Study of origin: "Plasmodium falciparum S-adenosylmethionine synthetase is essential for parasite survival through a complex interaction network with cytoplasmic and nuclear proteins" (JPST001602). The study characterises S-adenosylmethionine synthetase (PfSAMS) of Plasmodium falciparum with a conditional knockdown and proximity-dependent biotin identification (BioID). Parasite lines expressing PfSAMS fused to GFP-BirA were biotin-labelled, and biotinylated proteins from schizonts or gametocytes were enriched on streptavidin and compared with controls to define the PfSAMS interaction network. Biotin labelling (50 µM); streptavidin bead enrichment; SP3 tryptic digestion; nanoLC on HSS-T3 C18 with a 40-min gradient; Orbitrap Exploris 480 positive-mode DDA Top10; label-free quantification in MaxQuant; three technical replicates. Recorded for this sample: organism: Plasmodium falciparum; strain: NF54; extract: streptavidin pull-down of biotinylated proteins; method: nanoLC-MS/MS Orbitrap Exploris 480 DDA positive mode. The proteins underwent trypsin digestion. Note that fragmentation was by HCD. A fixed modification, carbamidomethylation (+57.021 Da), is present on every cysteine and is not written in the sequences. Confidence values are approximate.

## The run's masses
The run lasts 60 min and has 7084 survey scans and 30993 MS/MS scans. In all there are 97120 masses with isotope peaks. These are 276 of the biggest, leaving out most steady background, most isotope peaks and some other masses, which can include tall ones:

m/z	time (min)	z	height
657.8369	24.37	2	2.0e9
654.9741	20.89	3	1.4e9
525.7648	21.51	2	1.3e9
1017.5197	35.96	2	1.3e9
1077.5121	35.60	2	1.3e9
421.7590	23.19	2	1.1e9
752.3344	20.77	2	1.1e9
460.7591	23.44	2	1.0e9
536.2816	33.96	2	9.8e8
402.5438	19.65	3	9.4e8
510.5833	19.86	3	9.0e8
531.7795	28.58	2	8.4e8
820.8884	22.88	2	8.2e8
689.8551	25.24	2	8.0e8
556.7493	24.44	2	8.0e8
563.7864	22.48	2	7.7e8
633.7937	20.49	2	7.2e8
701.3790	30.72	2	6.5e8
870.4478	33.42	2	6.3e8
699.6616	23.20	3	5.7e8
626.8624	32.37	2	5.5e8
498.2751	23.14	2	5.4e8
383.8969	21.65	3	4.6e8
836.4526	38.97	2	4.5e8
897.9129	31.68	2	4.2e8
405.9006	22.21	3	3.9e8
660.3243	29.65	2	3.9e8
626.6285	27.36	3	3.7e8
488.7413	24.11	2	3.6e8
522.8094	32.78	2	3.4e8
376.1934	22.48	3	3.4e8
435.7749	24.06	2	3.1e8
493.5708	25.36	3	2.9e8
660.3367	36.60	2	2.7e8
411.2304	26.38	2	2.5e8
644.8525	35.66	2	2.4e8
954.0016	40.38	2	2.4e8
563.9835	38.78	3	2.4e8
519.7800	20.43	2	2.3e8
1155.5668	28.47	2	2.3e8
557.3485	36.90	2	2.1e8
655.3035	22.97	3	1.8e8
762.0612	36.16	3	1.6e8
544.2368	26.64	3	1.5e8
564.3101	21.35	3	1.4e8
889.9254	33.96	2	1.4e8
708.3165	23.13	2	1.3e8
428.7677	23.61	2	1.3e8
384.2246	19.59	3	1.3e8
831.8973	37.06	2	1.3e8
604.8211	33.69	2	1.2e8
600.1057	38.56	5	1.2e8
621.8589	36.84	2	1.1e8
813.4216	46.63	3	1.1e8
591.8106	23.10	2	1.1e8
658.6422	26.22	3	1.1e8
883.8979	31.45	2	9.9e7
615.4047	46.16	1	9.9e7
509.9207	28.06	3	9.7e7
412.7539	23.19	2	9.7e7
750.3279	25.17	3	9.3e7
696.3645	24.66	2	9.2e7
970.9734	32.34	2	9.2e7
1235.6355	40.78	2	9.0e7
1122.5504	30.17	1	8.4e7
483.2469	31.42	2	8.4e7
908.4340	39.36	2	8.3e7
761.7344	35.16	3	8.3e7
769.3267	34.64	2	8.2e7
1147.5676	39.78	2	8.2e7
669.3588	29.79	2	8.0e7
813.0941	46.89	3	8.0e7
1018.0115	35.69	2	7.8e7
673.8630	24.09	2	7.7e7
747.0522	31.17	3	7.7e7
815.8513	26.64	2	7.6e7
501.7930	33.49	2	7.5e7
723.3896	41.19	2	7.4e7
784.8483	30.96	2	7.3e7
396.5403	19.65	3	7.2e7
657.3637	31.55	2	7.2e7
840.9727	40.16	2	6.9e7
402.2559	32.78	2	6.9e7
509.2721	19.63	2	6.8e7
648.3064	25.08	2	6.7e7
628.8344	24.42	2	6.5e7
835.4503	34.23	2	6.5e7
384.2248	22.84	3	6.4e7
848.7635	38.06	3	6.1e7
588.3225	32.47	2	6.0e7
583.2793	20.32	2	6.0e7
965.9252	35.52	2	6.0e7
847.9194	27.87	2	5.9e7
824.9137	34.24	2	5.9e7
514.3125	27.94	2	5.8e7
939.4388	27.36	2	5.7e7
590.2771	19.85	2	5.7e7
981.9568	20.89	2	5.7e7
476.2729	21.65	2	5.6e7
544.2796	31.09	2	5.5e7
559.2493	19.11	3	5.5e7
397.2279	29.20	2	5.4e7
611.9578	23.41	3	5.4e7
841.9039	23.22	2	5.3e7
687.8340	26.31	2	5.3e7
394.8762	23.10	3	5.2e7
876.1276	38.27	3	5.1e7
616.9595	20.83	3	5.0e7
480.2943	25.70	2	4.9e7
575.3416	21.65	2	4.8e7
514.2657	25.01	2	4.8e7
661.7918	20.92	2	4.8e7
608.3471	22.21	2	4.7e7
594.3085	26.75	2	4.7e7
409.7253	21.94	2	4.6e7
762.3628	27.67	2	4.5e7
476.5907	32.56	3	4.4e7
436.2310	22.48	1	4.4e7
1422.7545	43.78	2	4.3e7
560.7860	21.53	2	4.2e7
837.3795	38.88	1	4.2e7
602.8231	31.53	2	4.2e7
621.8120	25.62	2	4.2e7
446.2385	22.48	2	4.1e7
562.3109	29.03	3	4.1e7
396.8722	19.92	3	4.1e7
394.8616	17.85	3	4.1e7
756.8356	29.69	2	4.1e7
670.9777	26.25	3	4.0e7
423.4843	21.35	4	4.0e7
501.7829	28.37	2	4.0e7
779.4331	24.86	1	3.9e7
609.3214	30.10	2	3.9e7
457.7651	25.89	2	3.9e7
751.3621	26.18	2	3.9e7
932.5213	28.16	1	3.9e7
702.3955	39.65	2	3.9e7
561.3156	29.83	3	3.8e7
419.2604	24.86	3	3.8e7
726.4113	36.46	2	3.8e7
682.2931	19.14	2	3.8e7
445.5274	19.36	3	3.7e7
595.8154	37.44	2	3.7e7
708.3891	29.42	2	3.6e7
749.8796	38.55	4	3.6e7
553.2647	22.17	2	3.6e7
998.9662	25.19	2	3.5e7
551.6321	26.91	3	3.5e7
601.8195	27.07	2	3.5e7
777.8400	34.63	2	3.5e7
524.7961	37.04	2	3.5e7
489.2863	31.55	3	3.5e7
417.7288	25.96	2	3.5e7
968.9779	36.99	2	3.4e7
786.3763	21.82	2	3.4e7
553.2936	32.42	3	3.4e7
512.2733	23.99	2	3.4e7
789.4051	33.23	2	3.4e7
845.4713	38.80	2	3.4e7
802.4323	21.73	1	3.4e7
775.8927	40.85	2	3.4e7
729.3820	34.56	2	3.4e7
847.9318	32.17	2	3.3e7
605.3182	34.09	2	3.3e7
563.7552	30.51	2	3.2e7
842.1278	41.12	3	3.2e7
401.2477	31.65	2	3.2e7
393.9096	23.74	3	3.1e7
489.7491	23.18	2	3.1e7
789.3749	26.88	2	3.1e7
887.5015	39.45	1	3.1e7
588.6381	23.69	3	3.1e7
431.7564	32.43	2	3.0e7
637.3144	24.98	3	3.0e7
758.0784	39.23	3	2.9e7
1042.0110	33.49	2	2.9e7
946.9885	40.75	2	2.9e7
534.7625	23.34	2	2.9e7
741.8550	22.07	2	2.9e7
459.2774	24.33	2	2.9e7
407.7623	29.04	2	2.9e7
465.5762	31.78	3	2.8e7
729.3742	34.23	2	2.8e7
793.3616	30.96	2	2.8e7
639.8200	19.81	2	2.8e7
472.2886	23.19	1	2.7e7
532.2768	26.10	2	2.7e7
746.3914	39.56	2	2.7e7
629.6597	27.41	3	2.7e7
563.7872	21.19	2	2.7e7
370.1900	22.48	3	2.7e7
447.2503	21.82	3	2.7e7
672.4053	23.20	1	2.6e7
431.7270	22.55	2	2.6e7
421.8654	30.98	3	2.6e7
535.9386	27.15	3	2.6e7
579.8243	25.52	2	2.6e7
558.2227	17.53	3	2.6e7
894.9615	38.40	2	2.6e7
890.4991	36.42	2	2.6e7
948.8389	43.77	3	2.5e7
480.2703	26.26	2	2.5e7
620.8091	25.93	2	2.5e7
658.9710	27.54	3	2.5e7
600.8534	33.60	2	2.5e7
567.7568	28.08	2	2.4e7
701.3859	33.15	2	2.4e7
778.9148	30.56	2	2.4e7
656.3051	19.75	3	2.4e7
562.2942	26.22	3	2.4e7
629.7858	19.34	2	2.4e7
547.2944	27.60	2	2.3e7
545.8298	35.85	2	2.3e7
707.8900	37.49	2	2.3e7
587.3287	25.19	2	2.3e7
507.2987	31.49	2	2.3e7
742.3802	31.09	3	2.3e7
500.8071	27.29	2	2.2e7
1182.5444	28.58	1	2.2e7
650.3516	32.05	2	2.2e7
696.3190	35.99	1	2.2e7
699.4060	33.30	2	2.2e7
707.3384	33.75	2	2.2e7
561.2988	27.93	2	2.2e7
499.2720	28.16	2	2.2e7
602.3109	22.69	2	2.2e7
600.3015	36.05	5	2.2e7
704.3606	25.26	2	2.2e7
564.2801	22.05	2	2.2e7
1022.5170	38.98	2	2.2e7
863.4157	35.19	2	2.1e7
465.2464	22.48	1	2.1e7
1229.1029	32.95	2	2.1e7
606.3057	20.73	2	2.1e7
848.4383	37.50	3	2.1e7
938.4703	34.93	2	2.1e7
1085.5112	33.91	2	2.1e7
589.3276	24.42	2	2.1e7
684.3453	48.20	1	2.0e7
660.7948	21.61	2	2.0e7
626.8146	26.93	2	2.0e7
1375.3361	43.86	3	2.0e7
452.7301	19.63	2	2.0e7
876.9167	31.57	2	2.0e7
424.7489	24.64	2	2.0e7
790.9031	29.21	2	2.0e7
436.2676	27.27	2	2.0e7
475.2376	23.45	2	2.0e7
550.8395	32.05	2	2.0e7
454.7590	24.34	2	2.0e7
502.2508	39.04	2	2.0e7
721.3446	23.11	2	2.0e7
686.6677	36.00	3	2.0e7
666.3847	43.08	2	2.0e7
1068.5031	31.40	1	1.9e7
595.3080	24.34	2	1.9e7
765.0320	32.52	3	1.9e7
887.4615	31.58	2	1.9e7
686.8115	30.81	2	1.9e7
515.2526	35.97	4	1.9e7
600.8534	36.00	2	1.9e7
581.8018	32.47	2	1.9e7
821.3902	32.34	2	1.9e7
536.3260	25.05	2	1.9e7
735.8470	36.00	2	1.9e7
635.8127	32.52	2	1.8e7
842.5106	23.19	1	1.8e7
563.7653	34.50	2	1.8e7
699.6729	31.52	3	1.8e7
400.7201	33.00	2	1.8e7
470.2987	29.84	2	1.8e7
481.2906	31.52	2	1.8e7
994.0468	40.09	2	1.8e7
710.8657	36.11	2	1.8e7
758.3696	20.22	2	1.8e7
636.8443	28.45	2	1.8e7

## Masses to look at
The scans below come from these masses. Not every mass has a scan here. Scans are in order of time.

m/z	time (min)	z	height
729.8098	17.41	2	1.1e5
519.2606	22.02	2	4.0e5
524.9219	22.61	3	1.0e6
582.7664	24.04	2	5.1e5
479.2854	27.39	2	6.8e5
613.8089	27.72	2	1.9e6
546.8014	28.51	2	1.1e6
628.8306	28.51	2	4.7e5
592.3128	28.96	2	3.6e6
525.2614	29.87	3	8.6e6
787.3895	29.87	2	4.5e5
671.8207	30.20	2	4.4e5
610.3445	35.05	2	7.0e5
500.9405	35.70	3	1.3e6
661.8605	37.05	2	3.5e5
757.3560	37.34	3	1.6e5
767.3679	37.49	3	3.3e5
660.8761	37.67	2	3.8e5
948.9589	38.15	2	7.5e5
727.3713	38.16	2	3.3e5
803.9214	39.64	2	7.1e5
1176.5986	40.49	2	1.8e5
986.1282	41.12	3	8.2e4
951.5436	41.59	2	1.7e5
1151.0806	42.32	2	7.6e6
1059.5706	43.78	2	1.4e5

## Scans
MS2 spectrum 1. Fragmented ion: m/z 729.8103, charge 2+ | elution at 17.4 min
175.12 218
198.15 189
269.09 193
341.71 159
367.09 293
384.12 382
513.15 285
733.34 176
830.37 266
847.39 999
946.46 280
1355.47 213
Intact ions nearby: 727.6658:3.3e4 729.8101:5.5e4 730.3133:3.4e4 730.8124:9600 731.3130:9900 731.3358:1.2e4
Identified fragments:
175.12,y1+
269.09,b3+
367.09,b4-NH3+
384.12,b4+
513.15,b5+
733.34,y6+
830.37,y7-NH3+
847.39,y7+
946.46,y8+
Potential peptides:
#1 N[Ammonia-loss]NGDEVNNSDIER (doubtful, 35%)
#2 NN[Ammonia-loss]GDEVNNSDIER (doubtful, 35%)
The peaks do not settle the modification site.

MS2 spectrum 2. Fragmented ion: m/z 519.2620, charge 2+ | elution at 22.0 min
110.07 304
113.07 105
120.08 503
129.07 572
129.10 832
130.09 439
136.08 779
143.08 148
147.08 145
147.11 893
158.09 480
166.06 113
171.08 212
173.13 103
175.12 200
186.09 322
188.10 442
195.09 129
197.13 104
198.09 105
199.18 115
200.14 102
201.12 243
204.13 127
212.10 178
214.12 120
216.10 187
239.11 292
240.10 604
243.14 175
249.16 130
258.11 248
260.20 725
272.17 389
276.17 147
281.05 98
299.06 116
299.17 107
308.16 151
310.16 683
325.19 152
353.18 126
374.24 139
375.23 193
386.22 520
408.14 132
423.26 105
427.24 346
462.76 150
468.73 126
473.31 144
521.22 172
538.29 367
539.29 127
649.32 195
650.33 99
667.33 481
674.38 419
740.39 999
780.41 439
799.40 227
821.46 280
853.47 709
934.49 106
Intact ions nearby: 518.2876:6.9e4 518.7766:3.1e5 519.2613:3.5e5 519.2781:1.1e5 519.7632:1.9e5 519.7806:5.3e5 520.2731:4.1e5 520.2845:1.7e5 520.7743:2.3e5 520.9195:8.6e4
Identified fragments:
129.10,y1-H2O+
130.09,y1-NH3+
136.08,immonium Y
147.11,y1+
240.10,b2-H2O+
258.11,b2+
260.20,y2+
353.18,b3-H2O+
375.23,y3+
408.14,internal EYD
521.22,internal IEYD
538.29,y4+
649.32,y5-H2O+
667.33,y5+
780.41,y6+
Potential peptides:
#1 EQIEYDIK (confident, 99%)

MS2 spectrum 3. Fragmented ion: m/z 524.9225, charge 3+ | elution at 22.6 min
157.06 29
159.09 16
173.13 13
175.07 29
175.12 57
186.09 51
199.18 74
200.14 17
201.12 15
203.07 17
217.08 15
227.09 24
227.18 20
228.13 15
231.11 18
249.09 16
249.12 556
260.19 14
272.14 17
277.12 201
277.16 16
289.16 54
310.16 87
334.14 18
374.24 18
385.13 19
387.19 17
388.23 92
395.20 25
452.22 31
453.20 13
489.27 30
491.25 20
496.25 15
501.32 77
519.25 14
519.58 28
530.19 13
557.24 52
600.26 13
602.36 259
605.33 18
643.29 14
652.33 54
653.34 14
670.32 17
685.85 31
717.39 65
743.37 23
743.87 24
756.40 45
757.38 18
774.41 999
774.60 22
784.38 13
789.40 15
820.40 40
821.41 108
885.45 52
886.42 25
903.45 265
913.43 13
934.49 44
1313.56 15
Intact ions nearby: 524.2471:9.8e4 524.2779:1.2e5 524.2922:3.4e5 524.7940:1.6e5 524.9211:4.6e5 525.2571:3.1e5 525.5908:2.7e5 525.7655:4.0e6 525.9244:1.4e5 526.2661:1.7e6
Identified fragments:
175.07,a2+
203.07,b2+
260.19,y2+
374.24,y3+
395.20,y6++
452.22,y7++
489.27,y4+
519.25,precursor-NH3+++
557.24,b3+
600.26,b8++
652.33,y5+
670.32,b4+
685.85,y9++
743.37,y10++
743.87,y10++ isotope
784.38,b5+
789.40,y6+
886.42,y7-NH3+
1313.56,b9+
Potential peptides:
#1 SDK[Biotin]INHYDNIK (tentative, 40%)

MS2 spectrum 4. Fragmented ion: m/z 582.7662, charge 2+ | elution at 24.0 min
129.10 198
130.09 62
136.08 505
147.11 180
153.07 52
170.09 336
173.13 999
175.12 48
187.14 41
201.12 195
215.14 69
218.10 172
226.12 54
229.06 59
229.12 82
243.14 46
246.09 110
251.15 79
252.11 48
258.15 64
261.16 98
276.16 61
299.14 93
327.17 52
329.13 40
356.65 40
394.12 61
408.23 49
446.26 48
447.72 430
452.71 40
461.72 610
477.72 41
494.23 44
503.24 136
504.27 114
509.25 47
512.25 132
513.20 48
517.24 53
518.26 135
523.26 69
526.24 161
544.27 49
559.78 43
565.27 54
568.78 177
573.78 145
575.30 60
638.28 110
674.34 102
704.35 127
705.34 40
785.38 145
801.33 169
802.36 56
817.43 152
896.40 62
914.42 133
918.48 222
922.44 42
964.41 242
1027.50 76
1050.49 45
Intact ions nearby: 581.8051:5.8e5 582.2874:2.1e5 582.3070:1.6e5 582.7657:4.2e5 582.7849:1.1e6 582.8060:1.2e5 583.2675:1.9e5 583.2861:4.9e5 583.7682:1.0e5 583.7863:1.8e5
Identified fragments:
129.10,y1-H2O+
130.09,y1-NH3+
136.08,immonium Y
147.11,y1+
173.13,a2+
201.12,b2+
261.16,y2+
394.12,internal YDD
408.23,y3+
509.25,b4-H2O+
523.26,y4+
638.28,y5+
801.33,y6+
964.41,y7+
Potential peptides:
#1 SIYYDDFNK (confident, 99%)

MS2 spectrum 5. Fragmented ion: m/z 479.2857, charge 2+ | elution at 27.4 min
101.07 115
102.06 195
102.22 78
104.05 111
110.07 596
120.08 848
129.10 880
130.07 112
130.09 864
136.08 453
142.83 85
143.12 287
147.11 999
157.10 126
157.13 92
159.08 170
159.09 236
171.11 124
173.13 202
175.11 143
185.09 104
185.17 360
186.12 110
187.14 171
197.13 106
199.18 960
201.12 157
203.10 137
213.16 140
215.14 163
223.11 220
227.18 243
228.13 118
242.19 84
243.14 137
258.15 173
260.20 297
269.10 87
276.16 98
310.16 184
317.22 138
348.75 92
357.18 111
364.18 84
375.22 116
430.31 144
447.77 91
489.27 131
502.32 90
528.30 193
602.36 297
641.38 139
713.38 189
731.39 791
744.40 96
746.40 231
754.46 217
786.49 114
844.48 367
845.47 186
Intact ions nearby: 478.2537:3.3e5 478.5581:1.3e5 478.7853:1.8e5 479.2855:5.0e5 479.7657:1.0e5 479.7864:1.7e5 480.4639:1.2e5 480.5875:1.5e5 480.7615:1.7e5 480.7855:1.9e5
Identified fragments:
102.06,immonium E
129.10,y1-H2O+
130.09,y1-NH3+
147.11,y1+
199.18,a2+
227.18,b2+
258.15,y2-H2O+
276.16,y2+
357.18,internal ELN
375.22,y3+
489.27,y4+
602.36,y5+
713.38,y6-H2O+
731.39,y6+
844.48,y7+
Potential peptides:
#1 LLELNVEK (confident, 99%)

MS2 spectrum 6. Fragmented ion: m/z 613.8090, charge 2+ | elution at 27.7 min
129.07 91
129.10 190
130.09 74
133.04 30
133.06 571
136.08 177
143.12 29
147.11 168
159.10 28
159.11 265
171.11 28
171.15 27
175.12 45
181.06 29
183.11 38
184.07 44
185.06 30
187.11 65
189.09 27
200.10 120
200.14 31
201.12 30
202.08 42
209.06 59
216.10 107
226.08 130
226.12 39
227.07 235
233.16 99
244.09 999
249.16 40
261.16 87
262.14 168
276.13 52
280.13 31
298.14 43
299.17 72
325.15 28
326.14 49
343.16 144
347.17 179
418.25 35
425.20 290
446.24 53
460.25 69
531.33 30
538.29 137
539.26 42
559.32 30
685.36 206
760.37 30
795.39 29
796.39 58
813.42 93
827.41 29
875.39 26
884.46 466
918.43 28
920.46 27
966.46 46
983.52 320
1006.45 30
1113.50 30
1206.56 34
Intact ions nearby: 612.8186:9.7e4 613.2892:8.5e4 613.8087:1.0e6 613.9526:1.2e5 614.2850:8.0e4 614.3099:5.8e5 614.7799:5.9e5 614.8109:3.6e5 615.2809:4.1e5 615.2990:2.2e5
Identified fragments:
129.10,y1-H2O+
130.09,y1-NH3+
136.08,immonium Y
143.12,internal VA-CO
147.11,y1+
171.11,internal VA
200.10,internal AQ
216.10,a2+
226.08,b2-H2O+
227.07,b2-NH3+
233.16,internal FI-CO
244.09,b2+
261.16,internal FI
262.14,y2+
276.13,internal QF
299.17,internal QVA
325.15,b3-H2O+
326.14,b3-NH3+
343.16,b3+
347.17,internal AQF
425.20,y3+
446.24,internal VAQF
460.25,internal AQFI
538.29,y4+
685.36,y5+
796.39,y6-NH3+
813.42,y6+
884.46,y7+
983.52,y8+
Potential peptides:
#1 DQVAQFIYDK (confident, 99%)

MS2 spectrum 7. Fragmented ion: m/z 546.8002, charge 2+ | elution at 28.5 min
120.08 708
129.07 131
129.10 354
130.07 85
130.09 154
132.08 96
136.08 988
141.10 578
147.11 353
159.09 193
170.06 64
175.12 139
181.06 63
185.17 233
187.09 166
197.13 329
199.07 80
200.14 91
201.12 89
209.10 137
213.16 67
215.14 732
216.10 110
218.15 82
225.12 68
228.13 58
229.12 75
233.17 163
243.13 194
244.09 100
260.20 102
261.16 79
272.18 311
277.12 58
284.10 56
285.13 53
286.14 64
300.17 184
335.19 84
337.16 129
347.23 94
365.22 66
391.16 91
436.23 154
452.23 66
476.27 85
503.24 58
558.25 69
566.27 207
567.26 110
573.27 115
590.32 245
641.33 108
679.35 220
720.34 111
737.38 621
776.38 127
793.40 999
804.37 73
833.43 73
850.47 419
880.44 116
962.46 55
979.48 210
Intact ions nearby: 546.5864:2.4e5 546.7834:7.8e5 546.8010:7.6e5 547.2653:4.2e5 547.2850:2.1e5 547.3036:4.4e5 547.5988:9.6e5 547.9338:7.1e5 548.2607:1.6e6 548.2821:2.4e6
Identified fragments:
120.08,immonium F
129.10,y1-H2O+
130.09,y1-NH3+
147.11,y1+
215.14,a2+
225.12,b2-H2O+
243.13,b2+
260.20,y2+
347.23,y3+
391.16,internal FNE
476.27,y4+
590.32,y5+
737.38,y6+
850.47,y7+
Potential peptides:
#1 EIIFNESIK (confident, 99%)
Likely interfering peptide: LWNLNNYR/2 at m/z 546.78, with y1+ 175.12, b2+ 300.17, y4+ 566.27, y5+ 679.35, y6+ 793.40, y7+ 979.48

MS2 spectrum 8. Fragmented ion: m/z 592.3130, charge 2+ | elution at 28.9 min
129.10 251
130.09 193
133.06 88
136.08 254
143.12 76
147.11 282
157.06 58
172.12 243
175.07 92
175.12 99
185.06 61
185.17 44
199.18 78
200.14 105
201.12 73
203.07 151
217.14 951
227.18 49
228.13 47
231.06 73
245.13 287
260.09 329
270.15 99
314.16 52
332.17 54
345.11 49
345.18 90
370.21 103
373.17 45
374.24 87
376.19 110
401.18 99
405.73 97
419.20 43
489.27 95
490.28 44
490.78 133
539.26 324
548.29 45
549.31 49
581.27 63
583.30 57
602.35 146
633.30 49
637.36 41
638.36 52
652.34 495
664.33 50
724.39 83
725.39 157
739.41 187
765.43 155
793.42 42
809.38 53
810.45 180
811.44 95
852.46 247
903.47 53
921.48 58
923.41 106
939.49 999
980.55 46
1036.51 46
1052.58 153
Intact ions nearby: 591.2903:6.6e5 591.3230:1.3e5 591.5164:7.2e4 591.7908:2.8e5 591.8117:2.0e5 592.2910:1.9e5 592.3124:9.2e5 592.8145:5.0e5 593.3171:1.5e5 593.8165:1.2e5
Identified fragments:
136.08,immonium Y
157.06,internal SS-H2O
175.07,internal SS
175.12,y1+
199.18,internal IL-CO
201.12,internal LS
217.14,a2+
227.18,internal IL
245.13,b2+
314.16,b3-H2O+
332.17,b3+
376.19,y3+
401.18,b4-H2O+
419.20,b4+
539.26,y4+
583.30,precursor-H2O++
652.34,y5+
765.43,y6+
852.46,y7+
921.48,y8-H2O+
939.49,y8+
1052.58,y9+
Potential peptides:
#1 MLSSILYSNR (confident, 99%)

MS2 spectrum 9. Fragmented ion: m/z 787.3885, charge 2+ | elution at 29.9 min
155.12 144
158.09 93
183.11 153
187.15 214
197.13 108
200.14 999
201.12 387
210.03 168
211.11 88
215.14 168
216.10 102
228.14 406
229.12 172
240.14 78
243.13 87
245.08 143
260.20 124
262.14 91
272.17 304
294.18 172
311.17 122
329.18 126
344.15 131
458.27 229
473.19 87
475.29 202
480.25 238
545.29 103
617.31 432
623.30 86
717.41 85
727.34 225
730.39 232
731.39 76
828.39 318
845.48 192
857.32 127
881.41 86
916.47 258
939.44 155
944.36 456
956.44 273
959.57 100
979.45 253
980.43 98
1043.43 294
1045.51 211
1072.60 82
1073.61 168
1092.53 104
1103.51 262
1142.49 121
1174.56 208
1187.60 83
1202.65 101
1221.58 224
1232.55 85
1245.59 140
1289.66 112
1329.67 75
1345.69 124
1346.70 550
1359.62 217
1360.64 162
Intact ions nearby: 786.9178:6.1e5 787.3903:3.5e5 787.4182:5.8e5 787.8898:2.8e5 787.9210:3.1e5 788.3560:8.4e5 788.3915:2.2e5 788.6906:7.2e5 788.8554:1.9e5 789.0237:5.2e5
Identified fragments:
187.15,a2+
197.13,b2-H2O+
215.14,b2+
294.18,y2+
311.17,b3-H2O+
329.18,b3+
480.25,y4+
617.31,y5+
623.30,y10++
730.39,y6+
916.47,y7+
1045.51,y8+
1174.56,y9+
1245.59,y10+
Potential peptides:
#1 LTNAEEWIHGEFK (confident, 99%)
Likely interfering peptide: NLGSENLQELSQIK/2 at m/z 786.92, with b2+ 228.14, y2+ 260.20, y4+ 475.29, y6+ 717.41, y7+ 845.48, y9+ 1072.60, y12+ 1345.69

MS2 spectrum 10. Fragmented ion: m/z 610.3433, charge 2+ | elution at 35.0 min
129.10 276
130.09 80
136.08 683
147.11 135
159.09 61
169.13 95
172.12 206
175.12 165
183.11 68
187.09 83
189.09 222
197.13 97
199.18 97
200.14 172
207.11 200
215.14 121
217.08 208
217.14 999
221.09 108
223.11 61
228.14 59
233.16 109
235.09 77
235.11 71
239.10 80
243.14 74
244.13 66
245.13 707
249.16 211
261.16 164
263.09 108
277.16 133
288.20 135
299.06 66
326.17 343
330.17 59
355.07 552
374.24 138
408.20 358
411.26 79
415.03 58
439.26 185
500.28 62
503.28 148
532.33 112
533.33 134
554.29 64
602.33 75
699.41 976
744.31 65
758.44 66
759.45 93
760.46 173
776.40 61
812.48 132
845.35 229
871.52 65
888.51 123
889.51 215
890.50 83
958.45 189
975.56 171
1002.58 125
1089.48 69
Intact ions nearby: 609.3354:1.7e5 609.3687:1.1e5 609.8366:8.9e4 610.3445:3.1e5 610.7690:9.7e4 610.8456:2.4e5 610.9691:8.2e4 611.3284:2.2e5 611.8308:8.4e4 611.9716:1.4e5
Identified fragments:
129.10,y1-H2O+
130.09,y1-NH3+
136.08,immonium Y
147.11,y1+
169.13,internal PV-CO
197.13,internal PV
200.14,internal IN-CO
215.14,internal EI-CO
217.14,a2+
228.14,internal IN
243.14,internal EI
245.13,b2+
249.16,internal LY-CO
261.16,y2+
277.16,internal LY
326.17,internal PVE
374.24,y3+
408.20,b3+
439.26,internal IPVE
503.28,y4+
699.41,y6+
812.48,y7+
975.56,y8+
Potential peptides:
#1 MLYIPVEINK (confident, 99%)

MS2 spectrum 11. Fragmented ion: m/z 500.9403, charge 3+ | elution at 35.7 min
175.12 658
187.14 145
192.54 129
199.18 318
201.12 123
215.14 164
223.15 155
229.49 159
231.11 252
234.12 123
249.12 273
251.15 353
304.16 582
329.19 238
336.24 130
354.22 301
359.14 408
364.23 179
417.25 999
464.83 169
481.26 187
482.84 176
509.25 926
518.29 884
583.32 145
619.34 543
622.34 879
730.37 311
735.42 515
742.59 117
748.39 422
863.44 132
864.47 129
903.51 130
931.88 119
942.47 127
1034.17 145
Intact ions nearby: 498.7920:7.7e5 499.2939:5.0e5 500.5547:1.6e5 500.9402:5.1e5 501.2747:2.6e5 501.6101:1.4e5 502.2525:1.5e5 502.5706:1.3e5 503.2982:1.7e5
Identified fragments:
175.12,y1+
187.14,internal TI-CO
215.14,internal TI
223.15,internal LH-CO
249.12,a2+
251.15,internal LH
304.16,y2+
364.23,internal LHL
417.25,y3+
509.25,b4-H2O+
518.29,y4+
619.34,y5+
622.34,b5-H2O+
730.37,y6-H2O+
735.42,b6-H2O+
748.39,y6+
Potential peptides:
#1 EFLHLIETTIER (confident, 99%)

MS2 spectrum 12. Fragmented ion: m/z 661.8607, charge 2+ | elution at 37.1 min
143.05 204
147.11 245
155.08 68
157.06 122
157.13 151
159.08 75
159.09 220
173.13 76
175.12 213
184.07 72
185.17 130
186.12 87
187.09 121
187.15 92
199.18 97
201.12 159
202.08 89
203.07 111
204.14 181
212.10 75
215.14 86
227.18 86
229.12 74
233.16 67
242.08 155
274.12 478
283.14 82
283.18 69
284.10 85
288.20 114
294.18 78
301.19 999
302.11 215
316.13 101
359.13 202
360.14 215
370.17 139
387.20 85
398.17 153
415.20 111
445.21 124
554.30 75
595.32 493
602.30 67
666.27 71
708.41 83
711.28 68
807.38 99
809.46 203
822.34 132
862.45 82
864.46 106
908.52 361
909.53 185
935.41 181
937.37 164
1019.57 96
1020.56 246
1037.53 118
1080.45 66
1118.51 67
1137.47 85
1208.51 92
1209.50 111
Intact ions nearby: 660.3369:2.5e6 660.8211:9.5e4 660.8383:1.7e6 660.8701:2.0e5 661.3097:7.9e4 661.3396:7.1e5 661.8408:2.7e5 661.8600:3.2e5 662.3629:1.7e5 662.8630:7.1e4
Identified fragments:
147.11,y1+
184.07,b3-H2O+
202.08,b3+
294.18,y2+
316.13,b4+
387.20,a5+
398.17,b5-NH3+
415.20,b5+
595.32,y5+
708.41,y6+
809.46,y7+
908.52,y8+
Potential peptides:
#1 GGSNVVTLPFGFK (confident, 99%)

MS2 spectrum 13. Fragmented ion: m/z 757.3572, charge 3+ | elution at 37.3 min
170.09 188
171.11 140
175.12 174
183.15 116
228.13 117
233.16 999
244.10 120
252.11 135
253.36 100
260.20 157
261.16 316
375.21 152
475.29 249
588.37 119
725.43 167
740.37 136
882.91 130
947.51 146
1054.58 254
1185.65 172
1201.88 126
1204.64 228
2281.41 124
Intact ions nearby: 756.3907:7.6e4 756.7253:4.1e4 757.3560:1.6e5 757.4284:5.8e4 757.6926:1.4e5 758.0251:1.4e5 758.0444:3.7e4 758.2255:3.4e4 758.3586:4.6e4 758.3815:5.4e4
Identified fragments:
228.13,internal IN
233.16,a2+
260.20,y2+
261.16,b2+
375.21,b3+
475.29,y4+
588.37,y5+
725.43,y6+
882.91,y15++
1054.58,y9+
1185.65,y10+
Potential peptides:
#1 FINMSDDDFMTDIHISQIK (confident, 99%)

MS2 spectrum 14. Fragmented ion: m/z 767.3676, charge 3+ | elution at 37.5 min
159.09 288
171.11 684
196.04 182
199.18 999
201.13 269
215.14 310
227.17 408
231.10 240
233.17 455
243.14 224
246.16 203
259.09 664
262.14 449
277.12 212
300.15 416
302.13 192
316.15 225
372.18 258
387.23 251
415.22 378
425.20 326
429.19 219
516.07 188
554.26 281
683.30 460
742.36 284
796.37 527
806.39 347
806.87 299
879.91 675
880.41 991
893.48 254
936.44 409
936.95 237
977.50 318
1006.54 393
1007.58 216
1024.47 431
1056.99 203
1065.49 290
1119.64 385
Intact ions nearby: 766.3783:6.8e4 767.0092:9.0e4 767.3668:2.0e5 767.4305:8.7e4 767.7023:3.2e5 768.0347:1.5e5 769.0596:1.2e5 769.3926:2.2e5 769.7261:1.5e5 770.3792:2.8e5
Identified fragments:
171.11,b2+
262.14,y2+
300.15,b3+
425.20,y3+
429.19,b4+
554.26,y4+
683.30,y5+
796.37,y6+
806.39,y13++
879.91,y14++
880.41,y14++ isotope
936.44,y15++
1024.47,y8+
1056.99,y17-NH3++
1065.49,y17++
Potential peptides:
#1 GIEEIFEDTNKDIIEEYDK (confident, 99%)

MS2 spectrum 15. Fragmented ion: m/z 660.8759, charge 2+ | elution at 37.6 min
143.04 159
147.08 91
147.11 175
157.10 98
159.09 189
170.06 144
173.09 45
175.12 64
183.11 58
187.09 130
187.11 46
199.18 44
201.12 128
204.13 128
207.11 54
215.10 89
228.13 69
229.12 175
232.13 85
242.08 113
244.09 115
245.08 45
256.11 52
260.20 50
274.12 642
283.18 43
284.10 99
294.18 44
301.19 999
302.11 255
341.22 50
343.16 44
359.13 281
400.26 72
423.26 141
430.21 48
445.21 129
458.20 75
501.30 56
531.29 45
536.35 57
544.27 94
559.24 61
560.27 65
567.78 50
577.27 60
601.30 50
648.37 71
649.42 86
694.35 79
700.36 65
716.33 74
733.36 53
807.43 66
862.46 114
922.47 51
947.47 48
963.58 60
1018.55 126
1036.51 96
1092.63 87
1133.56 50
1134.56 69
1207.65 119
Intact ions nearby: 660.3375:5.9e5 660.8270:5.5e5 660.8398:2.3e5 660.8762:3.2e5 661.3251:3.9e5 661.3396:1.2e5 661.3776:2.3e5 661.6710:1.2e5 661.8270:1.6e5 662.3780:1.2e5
Identified fragments:
147.11,y1+
201.12,a2+
229.12,b2+
260.20,y2+
423.26,y3+
536.35,y4+
559.24,b5+
649.42,y5+
963.58,y8+
1092.63,y9+
1207.65,y10+
Potential peptides:
#1 IDESNLLIYLK (confident, 99%)
Likely interfering peptide: DWGVDVFTVPGK/2 at m/z 660.34, with y2+ 204.13, y3+ 301.19, b2+ 302.11, b3+ 359.13, y4+ 400.26, b4+ 458.20, y5+ 501.30, y6+ 648.37, y8+ 862.46, y10+ 1018.55

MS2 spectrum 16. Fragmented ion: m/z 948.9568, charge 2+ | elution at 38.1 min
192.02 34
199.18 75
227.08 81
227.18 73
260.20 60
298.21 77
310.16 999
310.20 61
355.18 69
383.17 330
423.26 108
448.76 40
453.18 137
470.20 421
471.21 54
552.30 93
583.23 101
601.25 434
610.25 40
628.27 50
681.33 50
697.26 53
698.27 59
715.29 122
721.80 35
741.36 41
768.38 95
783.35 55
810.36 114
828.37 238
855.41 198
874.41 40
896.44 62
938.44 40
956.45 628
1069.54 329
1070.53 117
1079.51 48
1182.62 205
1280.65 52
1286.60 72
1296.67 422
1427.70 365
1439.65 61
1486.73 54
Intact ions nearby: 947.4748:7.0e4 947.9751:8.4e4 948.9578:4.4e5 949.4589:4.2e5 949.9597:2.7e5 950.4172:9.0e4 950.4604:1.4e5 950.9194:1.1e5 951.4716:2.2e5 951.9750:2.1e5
Identified fragments:
199.18,internal LI-CO
227.18,internal LI
260.20,y2+
423.26,y3+
453.18,b2-NH3+
470.20,b2+
552.30,y4+
583.23,b3-H2O+
601.25,b3+
715.29,b4+
768.38,y6+
810.36,b5-H2O+
828.37,b5+
855.41,y7+
938.44,y8-H2O+
956.45,y8+
1069.54,y9+
1182.62,y10+
1296.67,y11+
1427.70,y12+
Potential peptides:
#1 DK[Biotin]MNLITSSEEYLK (fairly confident, 90%)

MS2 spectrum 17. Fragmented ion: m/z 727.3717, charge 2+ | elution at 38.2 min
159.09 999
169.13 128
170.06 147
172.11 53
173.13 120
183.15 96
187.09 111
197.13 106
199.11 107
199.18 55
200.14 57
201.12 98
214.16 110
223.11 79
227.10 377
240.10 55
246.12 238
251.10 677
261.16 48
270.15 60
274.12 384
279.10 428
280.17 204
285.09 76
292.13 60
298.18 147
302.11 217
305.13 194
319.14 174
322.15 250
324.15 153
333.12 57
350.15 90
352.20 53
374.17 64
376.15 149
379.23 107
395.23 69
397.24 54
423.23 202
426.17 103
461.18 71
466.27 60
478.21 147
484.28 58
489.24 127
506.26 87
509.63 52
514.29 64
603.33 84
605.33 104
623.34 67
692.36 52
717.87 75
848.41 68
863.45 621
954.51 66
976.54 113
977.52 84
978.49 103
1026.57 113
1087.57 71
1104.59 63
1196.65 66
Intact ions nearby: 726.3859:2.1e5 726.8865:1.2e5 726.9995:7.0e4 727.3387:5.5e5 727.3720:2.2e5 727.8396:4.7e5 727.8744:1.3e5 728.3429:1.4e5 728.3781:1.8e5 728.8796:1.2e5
Identified fragments:
159.09,immonium W
322.15,a2+
350.15,b2+
376.15,internal PYD
423.23,y7-H2O++
478.21,b3+
489.24,internal IPYD
603.33,y5+
863.45,y7+
976.54,y8+
1087.57,y9-NH3+
1104.59,y9+
Potential peptides:
#1 WYQIPYDILDK (leaning, 65%)

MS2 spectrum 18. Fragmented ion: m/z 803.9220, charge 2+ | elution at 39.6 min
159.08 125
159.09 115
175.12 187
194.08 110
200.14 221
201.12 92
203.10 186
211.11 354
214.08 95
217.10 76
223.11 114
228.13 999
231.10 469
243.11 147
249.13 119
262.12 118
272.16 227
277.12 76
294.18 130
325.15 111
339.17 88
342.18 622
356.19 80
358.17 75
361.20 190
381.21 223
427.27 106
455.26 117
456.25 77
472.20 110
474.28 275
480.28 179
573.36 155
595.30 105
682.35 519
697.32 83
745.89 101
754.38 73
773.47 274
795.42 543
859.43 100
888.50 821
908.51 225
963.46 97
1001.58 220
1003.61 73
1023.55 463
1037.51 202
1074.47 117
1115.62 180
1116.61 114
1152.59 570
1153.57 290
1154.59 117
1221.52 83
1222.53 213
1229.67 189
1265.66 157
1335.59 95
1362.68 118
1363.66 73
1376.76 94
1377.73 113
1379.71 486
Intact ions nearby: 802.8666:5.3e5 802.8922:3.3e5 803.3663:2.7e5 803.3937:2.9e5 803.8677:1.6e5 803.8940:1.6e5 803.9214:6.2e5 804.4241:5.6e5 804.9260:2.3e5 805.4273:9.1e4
Identified fragments:
200.14,a2+
201.12,internal IS
211.11,b2-NH3+
228.13,b2+
243.11,internal QN
294.18,y2+
325.15,b3-NH3+
342.18,b3+
381.21,y3+
427.27,a4+
455.26,b4+
472.20,internal NLED
480.28,y4+
595.30,y5+
682.35,y6+
745.89,y13-NH3++
754.38,y13++
795.42,y7+
908.51,y8+
1023.55,y9+
1152.59,y10+
1265.66,y11+
1362.68,y12-NH3+
1379.71,y12+
Potential peptides:
#1 VQNLEDIISDVSFK (confident, 99%)

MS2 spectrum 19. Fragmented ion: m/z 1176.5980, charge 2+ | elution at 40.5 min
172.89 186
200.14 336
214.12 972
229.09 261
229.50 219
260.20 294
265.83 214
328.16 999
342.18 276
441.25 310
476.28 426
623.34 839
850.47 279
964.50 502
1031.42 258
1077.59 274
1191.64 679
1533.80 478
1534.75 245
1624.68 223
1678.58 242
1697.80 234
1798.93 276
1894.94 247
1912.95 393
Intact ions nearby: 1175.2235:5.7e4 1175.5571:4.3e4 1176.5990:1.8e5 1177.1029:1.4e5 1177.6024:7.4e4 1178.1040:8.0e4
Identified fragments:
214.12,b2+
229.09,internal NN
260.20,y2+
328.16,b3+
342.18,internal NNI
441.25,b4+
476.28,y4+
623.34,y5+
850.47,y7+
964.50,y8+
1031.42,b9-NH3+
1077.59,y9+
1191.64,y10+
1533.80,y13+
1894.94,y16-NH3+
Potential peptides:
#1 VNNINTYDNININNIFTDIK (confident, 99%)

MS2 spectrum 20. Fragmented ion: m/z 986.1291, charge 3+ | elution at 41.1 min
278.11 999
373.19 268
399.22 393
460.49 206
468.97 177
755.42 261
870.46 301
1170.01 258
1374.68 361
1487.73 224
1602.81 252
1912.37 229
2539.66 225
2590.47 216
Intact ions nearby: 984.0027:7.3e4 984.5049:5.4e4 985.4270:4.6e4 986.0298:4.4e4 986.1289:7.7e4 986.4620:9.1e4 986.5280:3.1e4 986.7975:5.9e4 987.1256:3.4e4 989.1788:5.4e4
Identified fragments:
278.11,b2+
373.19,b3-H2O+
755.42,y6+
870.46,y7+
1170.01,b19++
1374.68,y11+
1602.81,y13+
Potential peptides:
#1 YNINLMDDFNNDIYQNVDHNPFLK (fairly confident, 90%)

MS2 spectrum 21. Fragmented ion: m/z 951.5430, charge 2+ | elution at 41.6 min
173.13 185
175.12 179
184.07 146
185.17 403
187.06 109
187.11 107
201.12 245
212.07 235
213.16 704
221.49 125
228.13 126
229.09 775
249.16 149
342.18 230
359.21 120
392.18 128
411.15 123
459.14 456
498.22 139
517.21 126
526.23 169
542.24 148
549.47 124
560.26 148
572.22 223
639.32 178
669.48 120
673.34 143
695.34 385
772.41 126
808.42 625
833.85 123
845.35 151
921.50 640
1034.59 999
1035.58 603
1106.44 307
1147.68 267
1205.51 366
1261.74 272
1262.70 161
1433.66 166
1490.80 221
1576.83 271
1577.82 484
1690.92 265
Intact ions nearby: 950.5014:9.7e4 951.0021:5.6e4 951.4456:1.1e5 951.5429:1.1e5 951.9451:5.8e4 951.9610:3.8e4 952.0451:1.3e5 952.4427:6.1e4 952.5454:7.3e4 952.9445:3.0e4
Identified fragments:
175.12,y1+
185.17,a2+
213.16,b2+
342.18,internal NNI
392.18,internal IYD
695.34,y5+
808.42,y6+
921.50,y7+
1034.59,y8+
1147.68,y9+
1261.74,y10+
1576.83,y13+
Potential peptides:
#1 LVLSNNNIIIIYDLER (confident, 99%)

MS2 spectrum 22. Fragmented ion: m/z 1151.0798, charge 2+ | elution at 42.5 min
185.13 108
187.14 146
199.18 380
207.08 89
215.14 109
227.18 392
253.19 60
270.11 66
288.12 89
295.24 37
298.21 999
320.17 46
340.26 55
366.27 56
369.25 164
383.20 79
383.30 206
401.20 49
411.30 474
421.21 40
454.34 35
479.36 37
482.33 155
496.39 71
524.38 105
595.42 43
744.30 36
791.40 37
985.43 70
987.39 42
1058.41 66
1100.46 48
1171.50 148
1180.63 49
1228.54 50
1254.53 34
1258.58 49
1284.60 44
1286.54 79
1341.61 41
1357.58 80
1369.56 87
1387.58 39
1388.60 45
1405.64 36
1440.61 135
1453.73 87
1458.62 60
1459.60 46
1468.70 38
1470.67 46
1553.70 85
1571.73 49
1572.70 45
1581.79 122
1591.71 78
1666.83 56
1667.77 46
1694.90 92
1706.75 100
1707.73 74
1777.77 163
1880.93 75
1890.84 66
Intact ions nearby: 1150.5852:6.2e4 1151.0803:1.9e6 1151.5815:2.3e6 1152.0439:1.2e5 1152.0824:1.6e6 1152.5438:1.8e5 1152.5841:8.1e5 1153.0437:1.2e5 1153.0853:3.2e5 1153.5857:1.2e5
Identified fragments: -
Potential peptides: not identified

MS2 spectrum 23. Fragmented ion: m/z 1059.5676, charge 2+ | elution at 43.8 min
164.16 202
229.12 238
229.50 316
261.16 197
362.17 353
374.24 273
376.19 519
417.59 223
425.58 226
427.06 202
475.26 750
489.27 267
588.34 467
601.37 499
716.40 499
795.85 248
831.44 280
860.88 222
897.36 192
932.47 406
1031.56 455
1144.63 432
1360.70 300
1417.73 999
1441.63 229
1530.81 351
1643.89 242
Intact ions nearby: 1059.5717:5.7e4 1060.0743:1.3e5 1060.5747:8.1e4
Identified fragments:
229.12,b2+
261.16,y2+
362.17,internal DFV
374.24,y3+
376.19,b3+
475.26,b4+
588.34,b5+
601.37,y6+
716.40,y7+
932.47,y9+
1144.63,y11+
1360.70,y13+
1417.73,y14+
1530.81,y15+
1643.89,y16+
Potential peptides:
#1 IDFVLIGSEIVTDN[Deamidated]GGIINK (fairly confident, 90%)

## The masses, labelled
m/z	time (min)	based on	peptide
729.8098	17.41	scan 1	N[Ammonia-loss]NGDEVNNSDIER (only a guess)
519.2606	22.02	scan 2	EQIEYDIK
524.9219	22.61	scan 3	SDK[Biotin]INHYDNIK (only a guess)
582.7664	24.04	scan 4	SIYYDDFNK
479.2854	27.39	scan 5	LLELNVEK
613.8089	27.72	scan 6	DQVAQFIYDK
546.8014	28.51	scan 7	EIIFNESIK
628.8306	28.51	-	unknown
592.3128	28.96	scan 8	MLSSILYSNR
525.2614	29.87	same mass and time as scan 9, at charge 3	LTNAEEWIHGEFK
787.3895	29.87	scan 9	LTNAEEWIHGEFK
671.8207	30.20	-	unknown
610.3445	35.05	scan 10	MLYIPVEINK
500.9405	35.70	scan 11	EFLHLIETTIER
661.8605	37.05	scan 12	GGSNVVTLPFGFK
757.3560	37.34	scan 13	FINMSDDDFMTDIHISQIK
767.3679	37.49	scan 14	GIEEIFEDTNKDIIEEYDK
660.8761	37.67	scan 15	IDESNLLIYLK
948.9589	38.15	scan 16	DK[Biotin]MNLITSSEEYLK
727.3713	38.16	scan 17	WYQIPYDILDK (uncertain)
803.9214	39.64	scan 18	VQNLEDIISDVSFK
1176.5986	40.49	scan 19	VNNINTYDNININNIFTDIK
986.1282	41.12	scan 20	YNINLMDDFNNDIYQNVDHNPFLK
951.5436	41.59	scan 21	LVLSNNNIIIIYDLER
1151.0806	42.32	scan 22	unknown
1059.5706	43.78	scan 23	IDFVLIGSEIVTDN[Deamidated]GGIINK